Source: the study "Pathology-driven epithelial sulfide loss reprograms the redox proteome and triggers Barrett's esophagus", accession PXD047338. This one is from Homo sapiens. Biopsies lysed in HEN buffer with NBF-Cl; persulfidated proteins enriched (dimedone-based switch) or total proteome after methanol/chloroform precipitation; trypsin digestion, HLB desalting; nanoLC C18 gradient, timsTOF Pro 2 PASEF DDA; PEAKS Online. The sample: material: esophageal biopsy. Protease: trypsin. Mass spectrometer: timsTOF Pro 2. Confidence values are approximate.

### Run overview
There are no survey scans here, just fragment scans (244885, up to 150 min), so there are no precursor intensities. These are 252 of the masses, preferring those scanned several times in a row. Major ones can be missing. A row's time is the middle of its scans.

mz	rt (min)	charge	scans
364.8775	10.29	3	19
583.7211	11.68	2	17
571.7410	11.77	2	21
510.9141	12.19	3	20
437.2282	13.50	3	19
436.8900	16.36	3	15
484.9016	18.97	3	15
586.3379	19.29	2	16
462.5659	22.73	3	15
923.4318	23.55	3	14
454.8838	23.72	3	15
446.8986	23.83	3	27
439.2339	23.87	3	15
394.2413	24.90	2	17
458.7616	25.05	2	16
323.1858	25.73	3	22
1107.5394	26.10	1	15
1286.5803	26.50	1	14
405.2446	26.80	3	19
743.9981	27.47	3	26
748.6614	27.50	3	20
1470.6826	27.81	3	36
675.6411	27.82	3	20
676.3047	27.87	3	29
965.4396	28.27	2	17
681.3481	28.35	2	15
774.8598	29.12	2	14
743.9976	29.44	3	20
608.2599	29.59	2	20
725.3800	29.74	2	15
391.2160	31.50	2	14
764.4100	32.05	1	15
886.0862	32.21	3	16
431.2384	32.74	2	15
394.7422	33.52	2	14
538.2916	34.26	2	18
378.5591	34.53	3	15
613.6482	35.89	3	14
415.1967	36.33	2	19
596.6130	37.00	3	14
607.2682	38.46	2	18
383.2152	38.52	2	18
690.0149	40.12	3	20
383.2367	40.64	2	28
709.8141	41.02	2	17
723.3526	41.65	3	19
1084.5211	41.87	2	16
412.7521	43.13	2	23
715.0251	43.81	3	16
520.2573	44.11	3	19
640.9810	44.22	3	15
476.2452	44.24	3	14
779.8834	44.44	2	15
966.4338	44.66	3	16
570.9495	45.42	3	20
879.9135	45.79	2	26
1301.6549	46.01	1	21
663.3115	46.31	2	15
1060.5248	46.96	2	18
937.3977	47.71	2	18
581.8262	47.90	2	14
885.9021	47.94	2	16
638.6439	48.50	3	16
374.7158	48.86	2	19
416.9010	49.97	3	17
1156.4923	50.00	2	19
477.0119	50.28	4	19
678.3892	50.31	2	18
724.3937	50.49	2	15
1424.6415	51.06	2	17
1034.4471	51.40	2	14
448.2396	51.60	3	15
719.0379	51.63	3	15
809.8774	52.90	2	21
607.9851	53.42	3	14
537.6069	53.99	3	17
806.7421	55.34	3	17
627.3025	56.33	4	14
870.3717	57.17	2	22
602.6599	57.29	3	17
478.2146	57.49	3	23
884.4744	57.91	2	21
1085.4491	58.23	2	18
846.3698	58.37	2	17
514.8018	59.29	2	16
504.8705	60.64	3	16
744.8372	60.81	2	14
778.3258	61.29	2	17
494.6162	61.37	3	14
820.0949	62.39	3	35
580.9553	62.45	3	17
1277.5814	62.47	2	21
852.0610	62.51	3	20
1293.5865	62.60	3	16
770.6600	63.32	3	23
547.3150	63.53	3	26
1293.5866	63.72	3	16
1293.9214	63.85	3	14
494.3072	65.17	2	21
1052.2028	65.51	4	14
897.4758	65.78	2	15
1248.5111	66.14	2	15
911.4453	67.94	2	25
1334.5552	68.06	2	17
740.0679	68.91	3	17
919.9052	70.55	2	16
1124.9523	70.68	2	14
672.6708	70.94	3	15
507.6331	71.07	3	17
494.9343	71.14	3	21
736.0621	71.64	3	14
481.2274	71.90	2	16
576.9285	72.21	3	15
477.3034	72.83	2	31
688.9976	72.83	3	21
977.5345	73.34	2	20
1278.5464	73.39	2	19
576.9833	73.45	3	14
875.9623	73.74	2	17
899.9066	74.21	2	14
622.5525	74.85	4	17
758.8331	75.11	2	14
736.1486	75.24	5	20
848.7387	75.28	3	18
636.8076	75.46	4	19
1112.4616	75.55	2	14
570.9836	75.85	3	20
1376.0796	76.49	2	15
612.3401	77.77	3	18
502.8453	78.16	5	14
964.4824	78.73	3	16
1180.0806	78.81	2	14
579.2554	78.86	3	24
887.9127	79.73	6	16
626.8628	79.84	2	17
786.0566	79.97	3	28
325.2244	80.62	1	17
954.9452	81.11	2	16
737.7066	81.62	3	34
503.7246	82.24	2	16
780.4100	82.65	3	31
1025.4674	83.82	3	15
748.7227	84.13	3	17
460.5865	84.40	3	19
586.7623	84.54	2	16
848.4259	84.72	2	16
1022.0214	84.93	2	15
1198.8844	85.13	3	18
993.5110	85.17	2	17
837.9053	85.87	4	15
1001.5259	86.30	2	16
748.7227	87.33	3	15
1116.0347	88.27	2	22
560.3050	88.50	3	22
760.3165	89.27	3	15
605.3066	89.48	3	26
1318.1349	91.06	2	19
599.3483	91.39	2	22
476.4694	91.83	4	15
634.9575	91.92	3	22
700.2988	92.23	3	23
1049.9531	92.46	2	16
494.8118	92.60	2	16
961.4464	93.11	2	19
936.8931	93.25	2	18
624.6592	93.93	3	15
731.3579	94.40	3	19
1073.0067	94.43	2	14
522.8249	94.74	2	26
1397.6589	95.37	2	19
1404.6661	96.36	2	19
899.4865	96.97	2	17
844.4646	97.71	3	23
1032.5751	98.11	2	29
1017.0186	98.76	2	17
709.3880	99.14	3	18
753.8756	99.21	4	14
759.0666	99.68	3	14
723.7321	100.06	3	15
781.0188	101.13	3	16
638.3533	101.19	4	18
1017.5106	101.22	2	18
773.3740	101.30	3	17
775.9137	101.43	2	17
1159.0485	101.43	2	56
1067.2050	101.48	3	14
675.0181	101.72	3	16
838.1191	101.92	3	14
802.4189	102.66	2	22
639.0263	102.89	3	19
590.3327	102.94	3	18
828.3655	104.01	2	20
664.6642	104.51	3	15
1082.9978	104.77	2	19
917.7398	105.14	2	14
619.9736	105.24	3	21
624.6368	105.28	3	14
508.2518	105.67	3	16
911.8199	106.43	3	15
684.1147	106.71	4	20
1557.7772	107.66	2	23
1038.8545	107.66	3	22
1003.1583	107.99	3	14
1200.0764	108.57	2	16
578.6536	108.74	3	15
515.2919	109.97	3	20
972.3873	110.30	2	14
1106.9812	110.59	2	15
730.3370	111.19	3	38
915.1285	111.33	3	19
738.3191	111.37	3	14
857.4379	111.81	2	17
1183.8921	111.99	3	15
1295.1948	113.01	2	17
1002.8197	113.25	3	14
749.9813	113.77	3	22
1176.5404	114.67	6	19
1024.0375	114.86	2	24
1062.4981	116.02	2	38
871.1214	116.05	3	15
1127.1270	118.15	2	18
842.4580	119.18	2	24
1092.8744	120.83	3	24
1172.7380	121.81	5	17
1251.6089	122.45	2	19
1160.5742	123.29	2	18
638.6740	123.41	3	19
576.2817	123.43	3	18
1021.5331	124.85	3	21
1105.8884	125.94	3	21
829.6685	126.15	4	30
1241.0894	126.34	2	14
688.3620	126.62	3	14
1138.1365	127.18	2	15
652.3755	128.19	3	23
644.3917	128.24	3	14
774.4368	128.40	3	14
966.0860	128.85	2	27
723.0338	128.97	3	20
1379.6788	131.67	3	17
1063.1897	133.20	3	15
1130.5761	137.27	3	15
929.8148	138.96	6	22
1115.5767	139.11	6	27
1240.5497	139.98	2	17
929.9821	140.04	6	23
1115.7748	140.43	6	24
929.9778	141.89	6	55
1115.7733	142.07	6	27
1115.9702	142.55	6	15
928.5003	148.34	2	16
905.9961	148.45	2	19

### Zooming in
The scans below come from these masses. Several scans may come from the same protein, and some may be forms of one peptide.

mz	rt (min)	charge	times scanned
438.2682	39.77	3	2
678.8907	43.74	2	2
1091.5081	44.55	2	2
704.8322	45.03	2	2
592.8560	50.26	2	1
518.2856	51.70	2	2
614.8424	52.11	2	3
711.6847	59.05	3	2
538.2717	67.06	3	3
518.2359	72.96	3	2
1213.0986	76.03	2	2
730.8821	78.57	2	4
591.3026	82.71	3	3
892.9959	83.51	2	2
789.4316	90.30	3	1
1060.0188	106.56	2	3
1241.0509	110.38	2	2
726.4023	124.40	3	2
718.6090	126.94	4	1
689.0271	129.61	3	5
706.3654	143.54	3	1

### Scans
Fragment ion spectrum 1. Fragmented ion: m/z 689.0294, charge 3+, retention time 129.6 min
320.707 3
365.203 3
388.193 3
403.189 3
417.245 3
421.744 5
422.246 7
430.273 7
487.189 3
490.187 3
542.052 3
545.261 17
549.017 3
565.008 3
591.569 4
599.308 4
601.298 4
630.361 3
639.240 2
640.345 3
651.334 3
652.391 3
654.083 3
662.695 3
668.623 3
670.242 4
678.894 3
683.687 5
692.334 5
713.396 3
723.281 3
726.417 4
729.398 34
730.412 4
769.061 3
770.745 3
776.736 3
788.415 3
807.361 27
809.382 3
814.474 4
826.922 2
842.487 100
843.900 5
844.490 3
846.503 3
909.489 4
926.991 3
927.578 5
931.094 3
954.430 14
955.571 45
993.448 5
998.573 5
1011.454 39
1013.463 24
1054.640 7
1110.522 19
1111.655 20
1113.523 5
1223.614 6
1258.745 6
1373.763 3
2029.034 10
Peak labels: 365.203 [b7^2], 421.744 [b8^2], 545.261 [y5], 640.345 [b6-H2O], 692.334 [y6], 729.398 [b7], 807.361 [y7], 842.487 [b8], 927.578 [a9], 954.430 [y8], 955.571 [b9], 993.448 [y9-H2O], 1011.454 [y9], 1054.640 [b10], 1110.522 [y10], 1111.655 [b11], 1223.614 [y11], 1258.745 [b12], 1373.763 [b13]
Suggested sequence: RPFGISALIVGFDFDGTPR
Reliability: strong

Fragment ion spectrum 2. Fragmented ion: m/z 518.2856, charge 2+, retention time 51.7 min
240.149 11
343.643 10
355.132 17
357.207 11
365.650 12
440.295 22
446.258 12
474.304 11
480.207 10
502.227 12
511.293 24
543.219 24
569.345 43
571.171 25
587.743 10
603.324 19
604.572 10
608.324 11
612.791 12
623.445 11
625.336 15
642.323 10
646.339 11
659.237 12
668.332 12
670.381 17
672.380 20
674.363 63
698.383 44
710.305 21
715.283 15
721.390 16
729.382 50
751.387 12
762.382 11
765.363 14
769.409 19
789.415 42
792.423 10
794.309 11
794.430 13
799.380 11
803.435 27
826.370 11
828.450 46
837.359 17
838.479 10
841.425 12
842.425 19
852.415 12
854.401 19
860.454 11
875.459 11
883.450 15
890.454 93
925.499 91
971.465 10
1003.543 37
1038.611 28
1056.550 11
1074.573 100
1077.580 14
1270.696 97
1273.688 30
Peak labels: 625.336 [b5], 698.383 [y5], 762.382 [b6], 794.430 [y6-NH3]
Suggested sequence: SHLRMHVR
Reliability: strong

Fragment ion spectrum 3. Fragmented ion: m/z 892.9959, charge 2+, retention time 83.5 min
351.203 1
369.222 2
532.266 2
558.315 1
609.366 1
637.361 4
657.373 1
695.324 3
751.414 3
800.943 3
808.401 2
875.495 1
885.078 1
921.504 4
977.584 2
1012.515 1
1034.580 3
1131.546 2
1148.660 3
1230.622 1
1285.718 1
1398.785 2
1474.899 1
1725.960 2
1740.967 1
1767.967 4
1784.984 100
Peak labels: 532.266 [y5], 637.361 [b6], 695.324 [y6], 751.414 [b7], 800.943 [y14^2], 921.504 [y8], 977.584 [b9], 1034.580 [y9], 1398.785 [y12], 1784.984 [parent]
Suggested sequence: AITTLHNLLLYQEGAK
Reliability: very strong

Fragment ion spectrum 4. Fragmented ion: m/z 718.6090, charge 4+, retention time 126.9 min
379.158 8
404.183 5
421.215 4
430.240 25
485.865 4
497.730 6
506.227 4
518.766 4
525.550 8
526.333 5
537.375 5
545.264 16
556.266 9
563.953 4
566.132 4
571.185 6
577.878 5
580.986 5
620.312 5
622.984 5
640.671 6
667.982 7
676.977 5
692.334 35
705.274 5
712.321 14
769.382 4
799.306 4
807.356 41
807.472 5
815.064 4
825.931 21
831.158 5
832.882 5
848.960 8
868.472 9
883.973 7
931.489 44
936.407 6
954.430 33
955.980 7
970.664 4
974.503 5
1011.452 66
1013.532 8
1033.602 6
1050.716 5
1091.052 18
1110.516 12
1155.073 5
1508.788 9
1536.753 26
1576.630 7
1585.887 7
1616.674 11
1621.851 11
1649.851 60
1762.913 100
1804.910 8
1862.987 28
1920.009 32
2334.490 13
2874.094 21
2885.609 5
Relative to scan 1, this peptide measures about 806.34 Da heavier. The peaks in common include that scan's y5, y6, y7, y8, y9 and y10.
Peak labels: 404.183 [b7^2], 430.240 [y4], 506.227 [y9^2], 545.264 [y5], 692.334 [y6], 807.356 [y7], 936.407 [y8-H2O], 954.430 [y8], 1011.452 [y9], 1110.516 [y10], 1155.073 [b21-H2O^2]
Suggested sequence: YTQSNGRRPFGISALIVGFDFDGTPR
Reliability: strong

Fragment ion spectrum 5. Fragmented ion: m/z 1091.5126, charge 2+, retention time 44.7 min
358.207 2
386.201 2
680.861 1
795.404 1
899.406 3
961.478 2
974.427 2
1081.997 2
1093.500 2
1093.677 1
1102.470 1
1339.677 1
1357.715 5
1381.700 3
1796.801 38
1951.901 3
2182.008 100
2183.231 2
Peak labels: 358.207 [a4], 386.201 [b4], 795.404 [b8], 1102.470 [y9], 1796.801 [y16], 2182.008 [parent]
Suggested sequence: TQGVPPSQGDLEYQM(+15.99)STTAR
Reliability: weak

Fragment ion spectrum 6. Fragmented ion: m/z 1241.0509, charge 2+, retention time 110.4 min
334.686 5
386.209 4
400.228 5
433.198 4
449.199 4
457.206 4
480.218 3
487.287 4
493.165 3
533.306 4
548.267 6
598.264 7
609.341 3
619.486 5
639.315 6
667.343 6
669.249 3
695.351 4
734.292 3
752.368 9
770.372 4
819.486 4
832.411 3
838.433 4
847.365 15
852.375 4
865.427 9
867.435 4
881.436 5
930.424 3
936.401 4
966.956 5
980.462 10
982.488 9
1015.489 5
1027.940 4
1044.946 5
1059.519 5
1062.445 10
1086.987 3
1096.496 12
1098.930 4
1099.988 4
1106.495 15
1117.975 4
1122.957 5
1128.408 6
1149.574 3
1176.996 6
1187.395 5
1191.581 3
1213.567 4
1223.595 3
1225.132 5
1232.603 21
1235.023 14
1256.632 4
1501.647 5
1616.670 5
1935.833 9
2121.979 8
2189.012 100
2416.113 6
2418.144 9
Peak labels: 548.267 [b5], 752.368 [b7], 847.365 [y7], 865.427 [b8], 980.462 [b9], 1059.519 [b10-H2O], 1501.647 [y13], 1616.670 [y14]
Suggested sequence: GVVEYFGLDPEDVDVM(+15.99)M(+15.99)GTFTK
Reliability: strong

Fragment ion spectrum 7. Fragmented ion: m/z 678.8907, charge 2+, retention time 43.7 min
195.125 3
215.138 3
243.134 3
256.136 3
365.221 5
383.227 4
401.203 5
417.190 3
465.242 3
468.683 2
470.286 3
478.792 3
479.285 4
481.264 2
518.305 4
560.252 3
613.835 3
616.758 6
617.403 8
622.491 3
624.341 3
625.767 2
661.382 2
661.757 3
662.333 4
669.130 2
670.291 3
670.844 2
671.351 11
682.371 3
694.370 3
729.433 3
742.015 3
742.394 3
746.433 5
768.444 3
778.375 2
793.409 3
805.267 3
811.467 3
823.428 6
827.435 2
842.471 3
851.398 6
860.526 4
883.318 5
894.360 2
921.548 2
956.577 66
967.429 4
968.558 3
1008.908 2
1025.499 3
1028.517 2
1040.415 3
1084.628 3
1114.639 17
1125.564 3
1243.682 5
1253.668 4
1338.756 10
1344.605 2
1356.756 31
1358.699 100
Peak labels: 215.138 [a2], 243.134 [b2], 401.203 [b4], 470.286 [y8-NH3^2], 478.792 [y8^2], 613.835 [y11-NH3^2], 617.403 [y5], 746.433 [y6], 823.428 [b8-H2O], 956.577 [y8], 1114.639 [y10], 1243.682 [y11]
Suggested sequence: IEGTPLETIQKK
Reliability: strong

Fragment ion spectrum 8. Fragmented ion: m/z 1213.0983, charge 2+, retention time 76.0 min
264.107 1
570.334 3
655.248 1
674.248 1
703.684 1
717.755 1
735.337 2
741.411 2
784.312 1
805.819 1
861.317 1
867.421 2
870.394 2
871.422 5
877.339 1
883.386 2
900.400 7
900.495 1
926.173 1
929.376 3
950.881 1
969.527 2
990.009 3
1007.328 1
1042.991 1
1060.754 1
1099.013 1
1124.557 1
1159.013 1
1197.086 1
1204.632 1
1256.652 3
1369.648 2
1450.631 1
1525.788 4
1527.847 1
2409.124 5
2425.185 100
Peak labels: 570.334 [y5], 784.312 [b7-NH3], 883.386 [b8-NH3], 900.400 [b8], 1256.652 [y12], 1369.648 [b13], 1525.788 [y15], 2425.185 [parent]
Suggested sequence: NLNNDTEVPTASISVEGNPALNR
Reliability: strong

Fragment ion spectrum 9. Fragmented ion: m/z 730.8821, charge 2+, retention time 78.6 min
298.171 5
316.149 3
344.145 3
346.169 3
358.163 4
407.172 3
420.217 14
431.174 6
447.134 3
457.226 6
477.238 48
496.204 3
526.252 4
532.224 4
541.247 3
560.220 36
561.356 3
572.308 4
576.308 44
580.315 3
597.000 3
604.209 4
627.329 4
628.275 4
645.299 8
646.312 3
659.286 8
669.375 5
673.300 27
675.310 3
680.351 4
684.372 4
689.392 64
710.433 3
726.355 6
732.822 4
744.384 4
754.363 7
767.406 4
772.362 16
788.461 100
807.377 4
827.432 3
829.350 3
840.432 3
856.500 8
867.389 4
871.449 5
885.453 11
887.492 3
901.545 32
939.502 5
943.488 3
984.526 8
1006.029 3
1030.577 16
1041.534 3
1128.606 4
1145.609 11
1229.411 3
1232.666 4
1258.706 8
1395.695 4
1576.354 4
Peak labels: 316.149 [b3], 344.145 [internal DID], 346.169 [y3-NH3], 420.217 [y4], 431.174 [b4], 457.226 [internal DEIV], 477.238 [y5], 532.224 [a5], 560.220 [b5], 576.308 [y6], 673.300 [b6], 689.392 [y7], 754.363 [b7-H2O], 772.362 [b7], 788.461 [y8], 885.453 [b8], 901.545 [y9], 984.526 [b9], 1030.577 [y10], 1041.534 [b10], 1128.606 [y11-NH3], 1145.609 [y11], 1258.706 [y12]
Suggested sequence: SDIDEIVLVGGSTR
Reliability: very strong

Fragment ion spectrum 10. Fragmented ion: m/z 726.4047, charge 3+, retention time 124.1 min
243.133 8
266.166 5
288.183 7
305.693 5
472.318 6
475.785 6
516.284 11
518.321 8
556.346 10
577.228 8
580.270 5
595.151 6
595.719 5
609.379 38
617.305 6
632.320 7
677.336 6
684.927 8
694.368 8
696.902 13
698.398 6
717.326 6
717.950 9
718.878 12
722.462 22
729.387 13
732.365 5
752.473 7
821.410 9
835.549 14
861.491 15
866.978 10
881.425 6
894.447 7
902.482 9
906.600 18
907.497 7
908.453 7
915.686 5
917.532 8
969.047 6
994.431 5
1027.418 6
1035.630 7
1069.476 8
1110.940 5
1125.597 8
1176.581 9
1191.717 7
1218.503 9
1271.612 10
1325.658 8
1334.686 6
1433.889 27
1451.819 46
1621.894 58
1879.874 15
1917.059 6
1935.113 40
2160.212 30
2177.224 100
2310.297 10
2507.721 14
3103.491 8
Peak labels: 472.318 [y4], 518.321 [y9^2], 556.346 [b5], 609.379 [y5], 696.902 [y13^2], 722.462 [y6], 835.549 [y7], 906.600 [y8], 917.532 [y17^2], 1035.630 [y9], 1125.597 [b11-NH3], 1191.717 [y11], 1325.658 [b13-NH3], 1621.894 [y15], 1917.059 [y18-H2O], 1935.113 [y18], 2177.224 [parent]
Suggested sequence: NKTLVTQNSGVEALIHAILR
Reliability: strong

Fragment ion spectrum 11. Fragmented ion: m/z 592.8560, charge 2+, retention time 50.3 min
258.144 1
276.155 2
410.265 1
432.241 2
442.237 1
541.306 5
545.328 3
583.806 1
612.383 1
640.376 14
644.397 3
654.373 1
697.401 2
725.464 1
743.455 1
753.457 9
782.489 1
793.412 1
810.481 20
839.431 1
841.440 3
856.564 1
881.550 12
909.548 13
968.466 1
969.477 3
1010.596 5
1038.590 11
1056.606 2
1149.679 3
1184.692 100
Peak labels: 258.144 [y2-H2O], 276.155 [y2], 432.241 [y4], 442.237 [b4], 541.306 [b5], 545.328 [y5], 612.383 [a6], 640.376 [b6], 644.397 [y6], 725.464 [y7-H2O], 743.455 [y7], 753.457 [b7], 782.489 [a8], 810.481 [b8], 881.550 [a9], 909.548 [b9], 1010.596 [a10], 1038.590 [b10], 1184.692 [parent]
Suggested sequence: GRDIVVLGVEK
Reliability: very strong

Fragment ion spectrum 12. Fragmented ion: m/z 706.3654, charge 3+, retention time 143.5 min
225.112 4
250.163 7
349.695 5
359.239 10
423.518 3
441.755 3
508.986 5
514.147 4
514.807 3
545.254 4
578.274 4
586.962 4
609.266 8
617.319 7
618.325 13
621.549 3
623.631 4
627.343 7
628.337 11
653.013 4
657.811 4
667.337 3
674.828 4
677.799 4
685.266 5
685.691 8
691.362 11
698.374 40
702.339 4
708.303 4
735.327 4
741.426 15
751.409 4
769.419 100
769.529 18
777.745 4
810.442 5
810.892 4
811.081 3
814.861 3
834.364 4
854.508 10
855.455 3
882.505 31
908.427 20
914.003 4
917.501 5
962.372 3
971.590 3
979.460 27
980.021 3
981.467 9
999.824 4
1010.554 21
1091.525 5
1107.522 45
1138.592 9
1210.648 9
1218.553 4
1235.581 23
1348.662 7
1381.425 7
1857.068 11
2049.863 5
Peak labels: -
Suggested sequence: none found

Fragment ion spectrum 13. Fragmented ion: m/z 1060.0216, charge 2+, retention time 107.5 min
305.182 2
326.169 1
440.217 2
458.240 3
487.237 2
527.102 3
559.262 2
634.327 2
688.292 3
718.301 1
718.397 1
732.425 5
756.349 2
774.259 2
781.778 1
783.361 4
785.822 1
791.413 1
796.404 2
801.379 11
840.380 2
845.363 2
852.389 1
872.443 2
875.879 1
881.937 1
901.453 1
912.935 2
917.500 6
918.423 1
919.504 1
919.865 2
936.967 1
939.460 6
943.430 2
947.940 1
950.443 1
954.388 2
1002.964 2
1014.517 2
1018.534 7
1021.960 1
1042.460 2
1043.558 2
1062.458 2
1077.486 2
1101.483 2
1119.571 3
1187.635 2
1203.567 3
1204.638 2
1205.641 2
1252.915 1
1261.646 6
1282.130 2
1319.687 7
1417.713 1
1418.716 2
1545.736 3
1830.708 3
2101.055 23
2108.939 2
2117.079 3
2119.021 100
Peak labels: 305.182 [y3], 732.425 [y8], 783.361 [b7-H2O], 801.379 [b7], 840.380 [b8-H2O], 901.453 [y18-H2O^2], 917.500 [y10], 1018.534 [y11], 1101.483 [b10], 1204.638 [y12], 1205.641 [y12 M+1], 1261.646 [y13]
Suggested sequence: EIGWTDVGGWTGQGGSILGTK
Reliability: strong

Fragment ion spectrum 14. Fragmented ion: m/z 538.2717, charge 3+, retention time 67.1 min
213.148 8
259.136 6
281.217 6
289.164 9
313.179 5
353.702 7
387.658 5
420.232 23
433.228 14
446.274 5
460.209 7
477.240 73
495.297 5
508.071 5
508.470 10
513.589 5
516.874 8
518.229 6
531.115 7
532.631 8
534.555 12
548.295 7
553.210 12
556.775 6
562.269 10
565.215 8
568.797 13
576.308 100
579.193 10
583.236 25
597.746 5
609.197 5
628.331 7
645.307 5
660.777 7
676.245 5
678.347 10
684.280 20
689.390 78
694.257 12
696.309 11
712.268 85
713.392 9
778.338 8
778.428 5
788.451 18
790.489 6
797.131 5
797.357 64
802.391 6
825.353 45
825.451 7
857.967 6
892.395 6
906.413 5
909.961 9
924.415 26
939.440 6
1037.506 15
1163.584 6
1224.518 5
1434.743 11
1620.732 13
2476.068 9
Peak labels: 259.136 [y2-NH3], 460.209 [y5-NH3], 477.240 [y5], 565.215 [b5-H2O], 568.797 [b10^2], 576.308 [y6], 583.236 [b5], 684.280 [a6], 689.390 [y7], 694.257 [b6-H2O], 712.268 [b6], 788.451 [y8], 797.357 [a7], 825.353 [b7], 906.413 [b8-H2O], 924.415 [b8], 1037.506 [b9]
Suggested sequence: KSDIDEIVLVGGSTR with an aluminium ion in place of three protons (+23.958 Da) (unlocalised)
Reliability: weak

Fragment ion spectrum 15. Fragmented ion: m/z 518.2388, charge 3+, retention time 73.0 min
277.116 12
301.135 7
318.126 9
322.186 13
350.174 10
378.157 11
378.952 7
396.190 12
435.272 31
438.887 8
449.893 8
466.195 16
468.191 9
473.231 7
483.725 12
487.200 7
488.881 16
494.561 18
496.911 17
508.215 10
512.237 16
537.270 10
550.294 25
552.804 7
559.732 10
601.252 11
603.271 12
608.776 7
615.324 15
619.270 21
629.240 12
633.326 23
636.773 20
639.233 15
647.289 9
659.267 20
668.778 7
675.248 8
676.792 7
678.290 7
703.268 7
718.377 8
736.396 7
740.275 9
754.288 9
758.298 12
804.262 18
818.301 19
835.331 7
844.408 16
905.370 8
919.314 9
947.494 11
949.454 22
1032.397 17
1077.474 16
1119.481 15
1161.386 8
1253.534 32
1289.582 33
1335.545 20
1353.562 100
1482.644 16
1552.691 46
Peak labels: 322.186 [y2], 435.272 [y3], 494.561 [y11^3], 512.237 [parent-H2O^3], 550.294 [y4], 559.732 [b9^2], 601.252 [a5], 629.240 [b5], 668.778 [y10-NH3^2], 1077.474 [y8], 1335.545 [y10-H2O], 1353.562 [y10], 1552.691 [parent]
Suggested sequence: AKFEELNM(+15.99)DLFR + an aluminium ion in place of three protons (+23.958 Da) (site open)
Reliability: strong

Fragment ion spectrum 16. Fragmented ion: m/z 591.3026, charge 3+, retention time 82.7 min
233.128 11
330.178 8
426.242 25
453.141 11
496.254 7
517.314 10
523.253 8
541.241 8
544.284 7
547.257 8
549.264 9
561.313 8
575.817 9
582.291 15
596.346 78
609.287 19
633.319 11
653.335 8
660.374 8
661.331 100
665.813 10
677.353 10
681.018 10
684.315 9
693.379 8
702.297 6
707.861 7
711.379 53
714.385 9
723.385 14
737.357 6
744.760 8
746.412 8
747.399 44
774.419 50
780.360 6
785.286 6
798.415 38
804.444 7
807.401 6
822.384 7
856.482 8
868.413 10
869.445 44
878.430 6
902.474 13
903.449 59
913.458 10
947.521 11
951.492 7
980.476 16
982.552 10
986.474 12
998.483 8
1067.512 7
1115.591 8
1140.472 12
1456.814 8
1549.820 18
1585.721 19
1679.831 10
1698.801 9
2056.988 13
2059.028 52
Peak labels: 609.287 [b6-H2O], 661.331 [y5], 723.385 [b7-NH3], 737.357 [y12^2], 774.419 [y6], 869.445 [b8], 903.449 [y7], 980.476 [b9-H2O], 998.483 [b9]
Suggested sequence: AQVQAEIEELQEQTR
Reliability: strong

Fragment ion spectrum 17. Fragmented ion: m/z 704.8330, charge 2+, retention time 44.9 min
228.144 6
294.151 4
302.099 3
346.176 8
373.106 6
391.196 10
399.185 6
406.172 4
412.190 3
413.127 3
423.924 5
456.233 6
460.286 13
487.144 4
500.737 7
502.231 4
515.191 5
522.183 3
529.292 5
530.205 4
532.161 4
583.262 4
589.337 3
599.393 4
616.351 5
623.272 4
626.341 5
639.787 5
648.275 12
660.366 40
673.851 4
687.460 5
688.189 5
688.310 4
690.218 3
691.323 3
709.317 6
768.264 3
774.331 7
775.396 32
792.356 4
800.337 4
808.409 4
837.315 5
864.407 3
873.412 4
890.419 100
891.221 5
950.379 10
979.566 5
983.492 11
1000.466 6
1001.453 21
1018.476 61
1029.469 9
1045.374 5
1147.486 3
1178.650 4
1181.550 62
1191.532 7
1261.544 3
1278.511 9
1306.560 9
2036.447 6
Peak labels: 302.099 [internal DDA], 391.196 [b3], 406.172 [internal NYQ], 460.286 [y4], 500.737 [y9-H2O^2], 502.231 [b4-NH3], 522.183 [internal YQDD], 639.787 [y11-NH3^2], 660.366 [y6], 775.396 [y7], 890.419 [y8], 1000.466 [y9-H2O], 1001.453 [y9-NH3], 1018.476 [y9], 1181.550 [y10]
Suggested sequence: INYQDDAELATR
Reliability: very strong

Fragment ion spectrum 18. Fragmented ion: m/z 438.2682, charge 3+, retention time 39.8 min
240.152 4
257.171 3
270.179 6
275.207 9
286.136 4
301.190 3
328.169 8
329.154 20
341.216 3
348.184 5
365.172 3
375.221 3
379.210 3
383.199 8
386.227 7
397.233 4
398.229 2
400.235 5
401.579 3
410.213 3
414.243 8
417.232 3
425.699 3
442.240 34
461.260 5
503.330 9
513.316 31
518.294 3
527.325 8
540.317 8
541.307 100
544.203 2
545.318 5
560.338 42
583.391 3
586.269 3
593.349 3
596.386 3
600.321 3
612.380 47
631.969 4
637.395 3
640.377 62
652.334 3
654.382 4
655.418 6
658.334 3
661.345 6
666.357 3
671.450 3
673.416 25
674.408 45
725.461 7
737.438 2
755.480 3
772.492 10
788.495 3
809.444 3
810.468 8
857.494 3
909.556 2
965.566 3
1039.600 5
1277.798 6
Relative to scan 11, the neutral mass is about 128.09 Da heavier. Shared peaks include scan 11's b4, b5, b6, b8 and b9. Shifted by that mass: scan 11's y4 to 560.338 (y5 here), y5 to 673.416 (y6 here), y6 to 772.492 (y7 here).
Peak labels: 270.179 [internal VLG], 275.207 [y2], 329.154 [b3], 397.233 [b8-NH3^2], 414.243 [a4], 442.240 [b4], 513.316 [a5], 541.307 [b5], 560.338 [y5], 612.380 [a6], 640.377 [b6], 655.418 [y6-H2O], 673.416 [y6], 772.492 [y7], 810.468 [b8], 909.556 [b9]
Suggested sequence: GRDIVVLGVEKK
Reliability: very strong

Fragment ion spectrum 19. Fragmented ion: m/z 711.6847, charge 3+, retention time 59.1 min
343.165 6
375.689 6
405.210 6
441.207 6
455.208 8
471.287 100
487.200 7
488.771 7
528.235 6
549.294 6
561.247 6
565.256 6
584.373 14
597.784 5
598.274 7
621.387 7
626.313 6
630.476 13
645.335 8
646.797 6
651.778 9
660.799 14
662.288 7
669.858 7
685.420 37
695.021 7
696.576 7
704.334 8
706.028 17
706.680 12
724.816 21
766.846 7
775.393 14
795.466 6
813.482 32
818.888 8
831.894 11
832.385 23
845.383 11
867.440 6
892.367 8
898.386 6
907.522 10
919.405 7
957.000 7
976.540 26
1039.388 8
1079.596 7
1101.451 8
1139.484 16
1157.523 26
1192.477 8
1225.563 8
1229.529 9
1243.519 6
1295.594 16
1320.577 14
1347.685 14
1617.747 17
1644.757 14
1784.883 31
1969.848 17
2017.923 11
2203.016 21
Peak labels: 471.287 [y4], 488.771 [y8^2], 584.373 [y5], 645.335 [y11^2], 651.778 [b12-H2O^2], 660.799 [b12^2], 685.420 [y6], 724.816 [b13^2], 795.466 [y7-H2O], 813.482 [y7], 831.894 [b15^2], 957.000 [y17^2], 976.540 [y8], 1139.484 [b11-H2O], 1157.523 [b11], 1320.577 [b12], 1644.757 [b15-H2O], 1784.883 [y16]
Suggested sequence: GYKPPDEGPSEYQTIPLNK
Reliability: strong

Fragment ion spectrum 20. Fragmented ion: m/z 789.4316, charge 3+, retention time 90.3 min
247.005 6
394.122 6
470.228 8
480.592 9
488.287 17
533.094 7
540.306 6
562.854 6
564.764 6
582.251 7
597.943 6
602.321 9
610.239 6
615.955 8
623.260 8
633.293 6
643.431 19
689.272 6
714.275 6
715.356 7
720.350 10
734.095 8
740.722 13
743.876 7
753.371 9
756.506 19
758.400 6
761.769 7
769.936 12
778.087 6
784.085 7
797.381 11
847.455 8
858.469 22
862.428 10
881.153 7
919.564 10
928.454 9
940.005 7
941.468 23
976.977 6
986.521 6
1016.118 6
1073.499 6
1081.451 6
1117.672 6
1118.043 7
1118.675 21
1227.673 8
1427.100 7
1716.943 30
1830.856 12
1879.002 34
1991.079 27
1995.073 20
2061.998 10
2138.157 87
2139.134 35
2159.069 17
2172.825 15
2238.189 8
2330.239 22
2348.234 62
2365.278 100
Peak labels: 488.287 [b4], 643.431 [y5], 715.356 [b12-H2O^2], 756.506 [y6], 797.381 [b13-NH3^2], 858.469 [y14^2], 862.428 [b14^2], 919.564 [y7], 940.005 [y15^2], 1117.672 [y9], 1879.002 [y15], 2139.134 [y17], 2238.189 [y18]
Suggested sequence: QVFLYPEKDEPTYILNIKR
Reliability: strong

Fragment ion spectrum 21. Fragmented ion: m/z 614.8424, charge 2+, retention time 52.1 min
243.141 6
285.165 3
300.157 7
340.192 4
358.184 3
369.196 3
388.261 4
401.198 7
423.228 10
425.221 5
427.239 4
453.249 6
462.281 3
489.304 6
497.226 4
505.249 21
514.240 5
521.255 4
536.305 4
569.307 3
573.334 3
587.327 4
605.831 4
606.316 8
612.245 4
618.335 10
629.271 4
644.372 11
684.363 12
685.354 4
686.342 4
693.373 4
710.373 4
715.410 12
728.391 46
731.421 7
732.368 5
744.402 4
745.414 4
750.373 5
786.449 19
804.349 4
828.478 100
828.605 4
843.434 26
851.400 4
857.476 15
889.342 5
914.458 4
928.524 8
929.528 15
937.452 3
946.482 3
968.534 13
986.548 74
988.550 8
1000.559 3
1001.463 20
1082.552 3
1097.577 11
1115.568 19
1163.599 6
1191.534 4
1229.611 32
Against scan 7, the neutral mass is about 128.10 Da lighter. The peaks in common include that scan's b4. Shifted by that mass: scan 7's y5 to 489.304 (y4 here), y6 to 618.335 (y5 here), y8 to 828.478 (y7 here), y10 to 986.548 (y9 here).
Peak labels: 300.157 [b3], 388.261 [y3], 401.198 [b4], 489.304 [y4], 605.831 [parent-H2O^2], 618.335 [y5], 731.421 [y6], 828.478 [y7], 929.528 [y8], 968.534 [y9-H2O], 986.548 [y9], 1082.552 [b10], 1097.577 [y10-H2O]
Suggested sequence: IEGTPLETIQK
Reliability: very strong

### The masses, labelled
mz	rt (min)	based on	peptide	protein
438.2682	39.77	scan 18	GRDIVVLGVEKK	PSMA7
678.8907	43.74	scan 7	IEGTPLETIQKK	NDUFB3
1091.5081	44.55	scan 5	TQGVPPSQGDLEYQM(+15.99)STTAR (only a guess)	JUP, if the peptide is right
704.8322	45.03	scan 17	INYQDDAELATR	JUP (or a close relative)
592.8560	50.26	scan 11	GRDIVVLGVEK	PSMA7
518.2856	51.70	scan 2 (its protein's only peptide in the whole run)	SHLRMHVR	ZNF555 (rests on one peptide)
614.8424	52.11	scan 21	IEGTPLETIQK	NDUFB3
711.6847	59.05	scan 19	GYKPPDEGPSEYQTIPLNK	COPS5
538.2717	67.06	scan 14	KSDIDEIVLVGGSTR with an aluminium ion in place of three protons (+23.958 Da) (unlocalised) (only a guess)	HSPA5, if the peptide is right
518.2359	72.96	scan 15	AKFEELNM(+15.99)DLFR plus an aluminium ion in place of three protons (+23.958 Da), site not determined	HSPA5
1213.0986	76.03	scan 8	NLNNDTEVPTASISVEGNPALNR	DYNC1I2
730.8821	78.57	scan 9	SDIDEIVLVGGSTR	HSPA5
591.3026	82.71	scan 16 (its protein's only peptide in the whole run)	AQVQAEIEELQEQTR	ODAD1 (rests on one peptide)
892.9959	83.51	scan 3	AITTLHNLLLYQEGAK	JUP
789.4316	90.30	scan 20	QVFLYPEKDEPTYILNIKR	APOB
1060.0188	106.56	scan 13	EIGWTDVGGWTGQGGSILGTK	PFKP
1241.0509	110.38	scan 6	GVVEYFGLDPEDVDVM(+15.99)M(+15.99)GTFTK	SPTLC2
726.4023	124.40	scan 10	NKTLVTQNSGVEALIHAILR	JUP
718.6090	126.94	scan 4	YTQSNGRRPFGISALIVGFDFDGTPR	PSMA7
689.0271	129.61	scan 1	RPFGISALIVGFDFDGTPR	PSMA7
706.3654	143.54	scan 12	unassigned	-

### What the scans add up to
- Scans 1, 4, 11 and 18: 4 peptides of Proteasome subunit alpha type-7 (PSMA7, O14818). These scans cover residues 37-48 and 118-143 of its 248 residues.
- Scans 3, 10 and 17: 3 peptides of Junction plakoglobin (JUP, P14923). These scans cover residues 131-142, 246-261 and 425-444 of its 745 residues. 1 of the peptides could also come from a close relative. Scan 5 may belong here too.
- Scans 7 and 21: 2 peptides of NADH dehydrogenase [ubiquinone] 1 beta subcomplex subunit 3 (NDUFB3, O43676). These scans cover residues 24-35 of its 98 residues.
- Scans 9 and 15: 2 peptides of Endoplasmic reticulum chaperone BiP (HSPA5, P11021). These scans cover residues 325-336 and 354-367 of its 654 residues. Scan 14 may belong here too.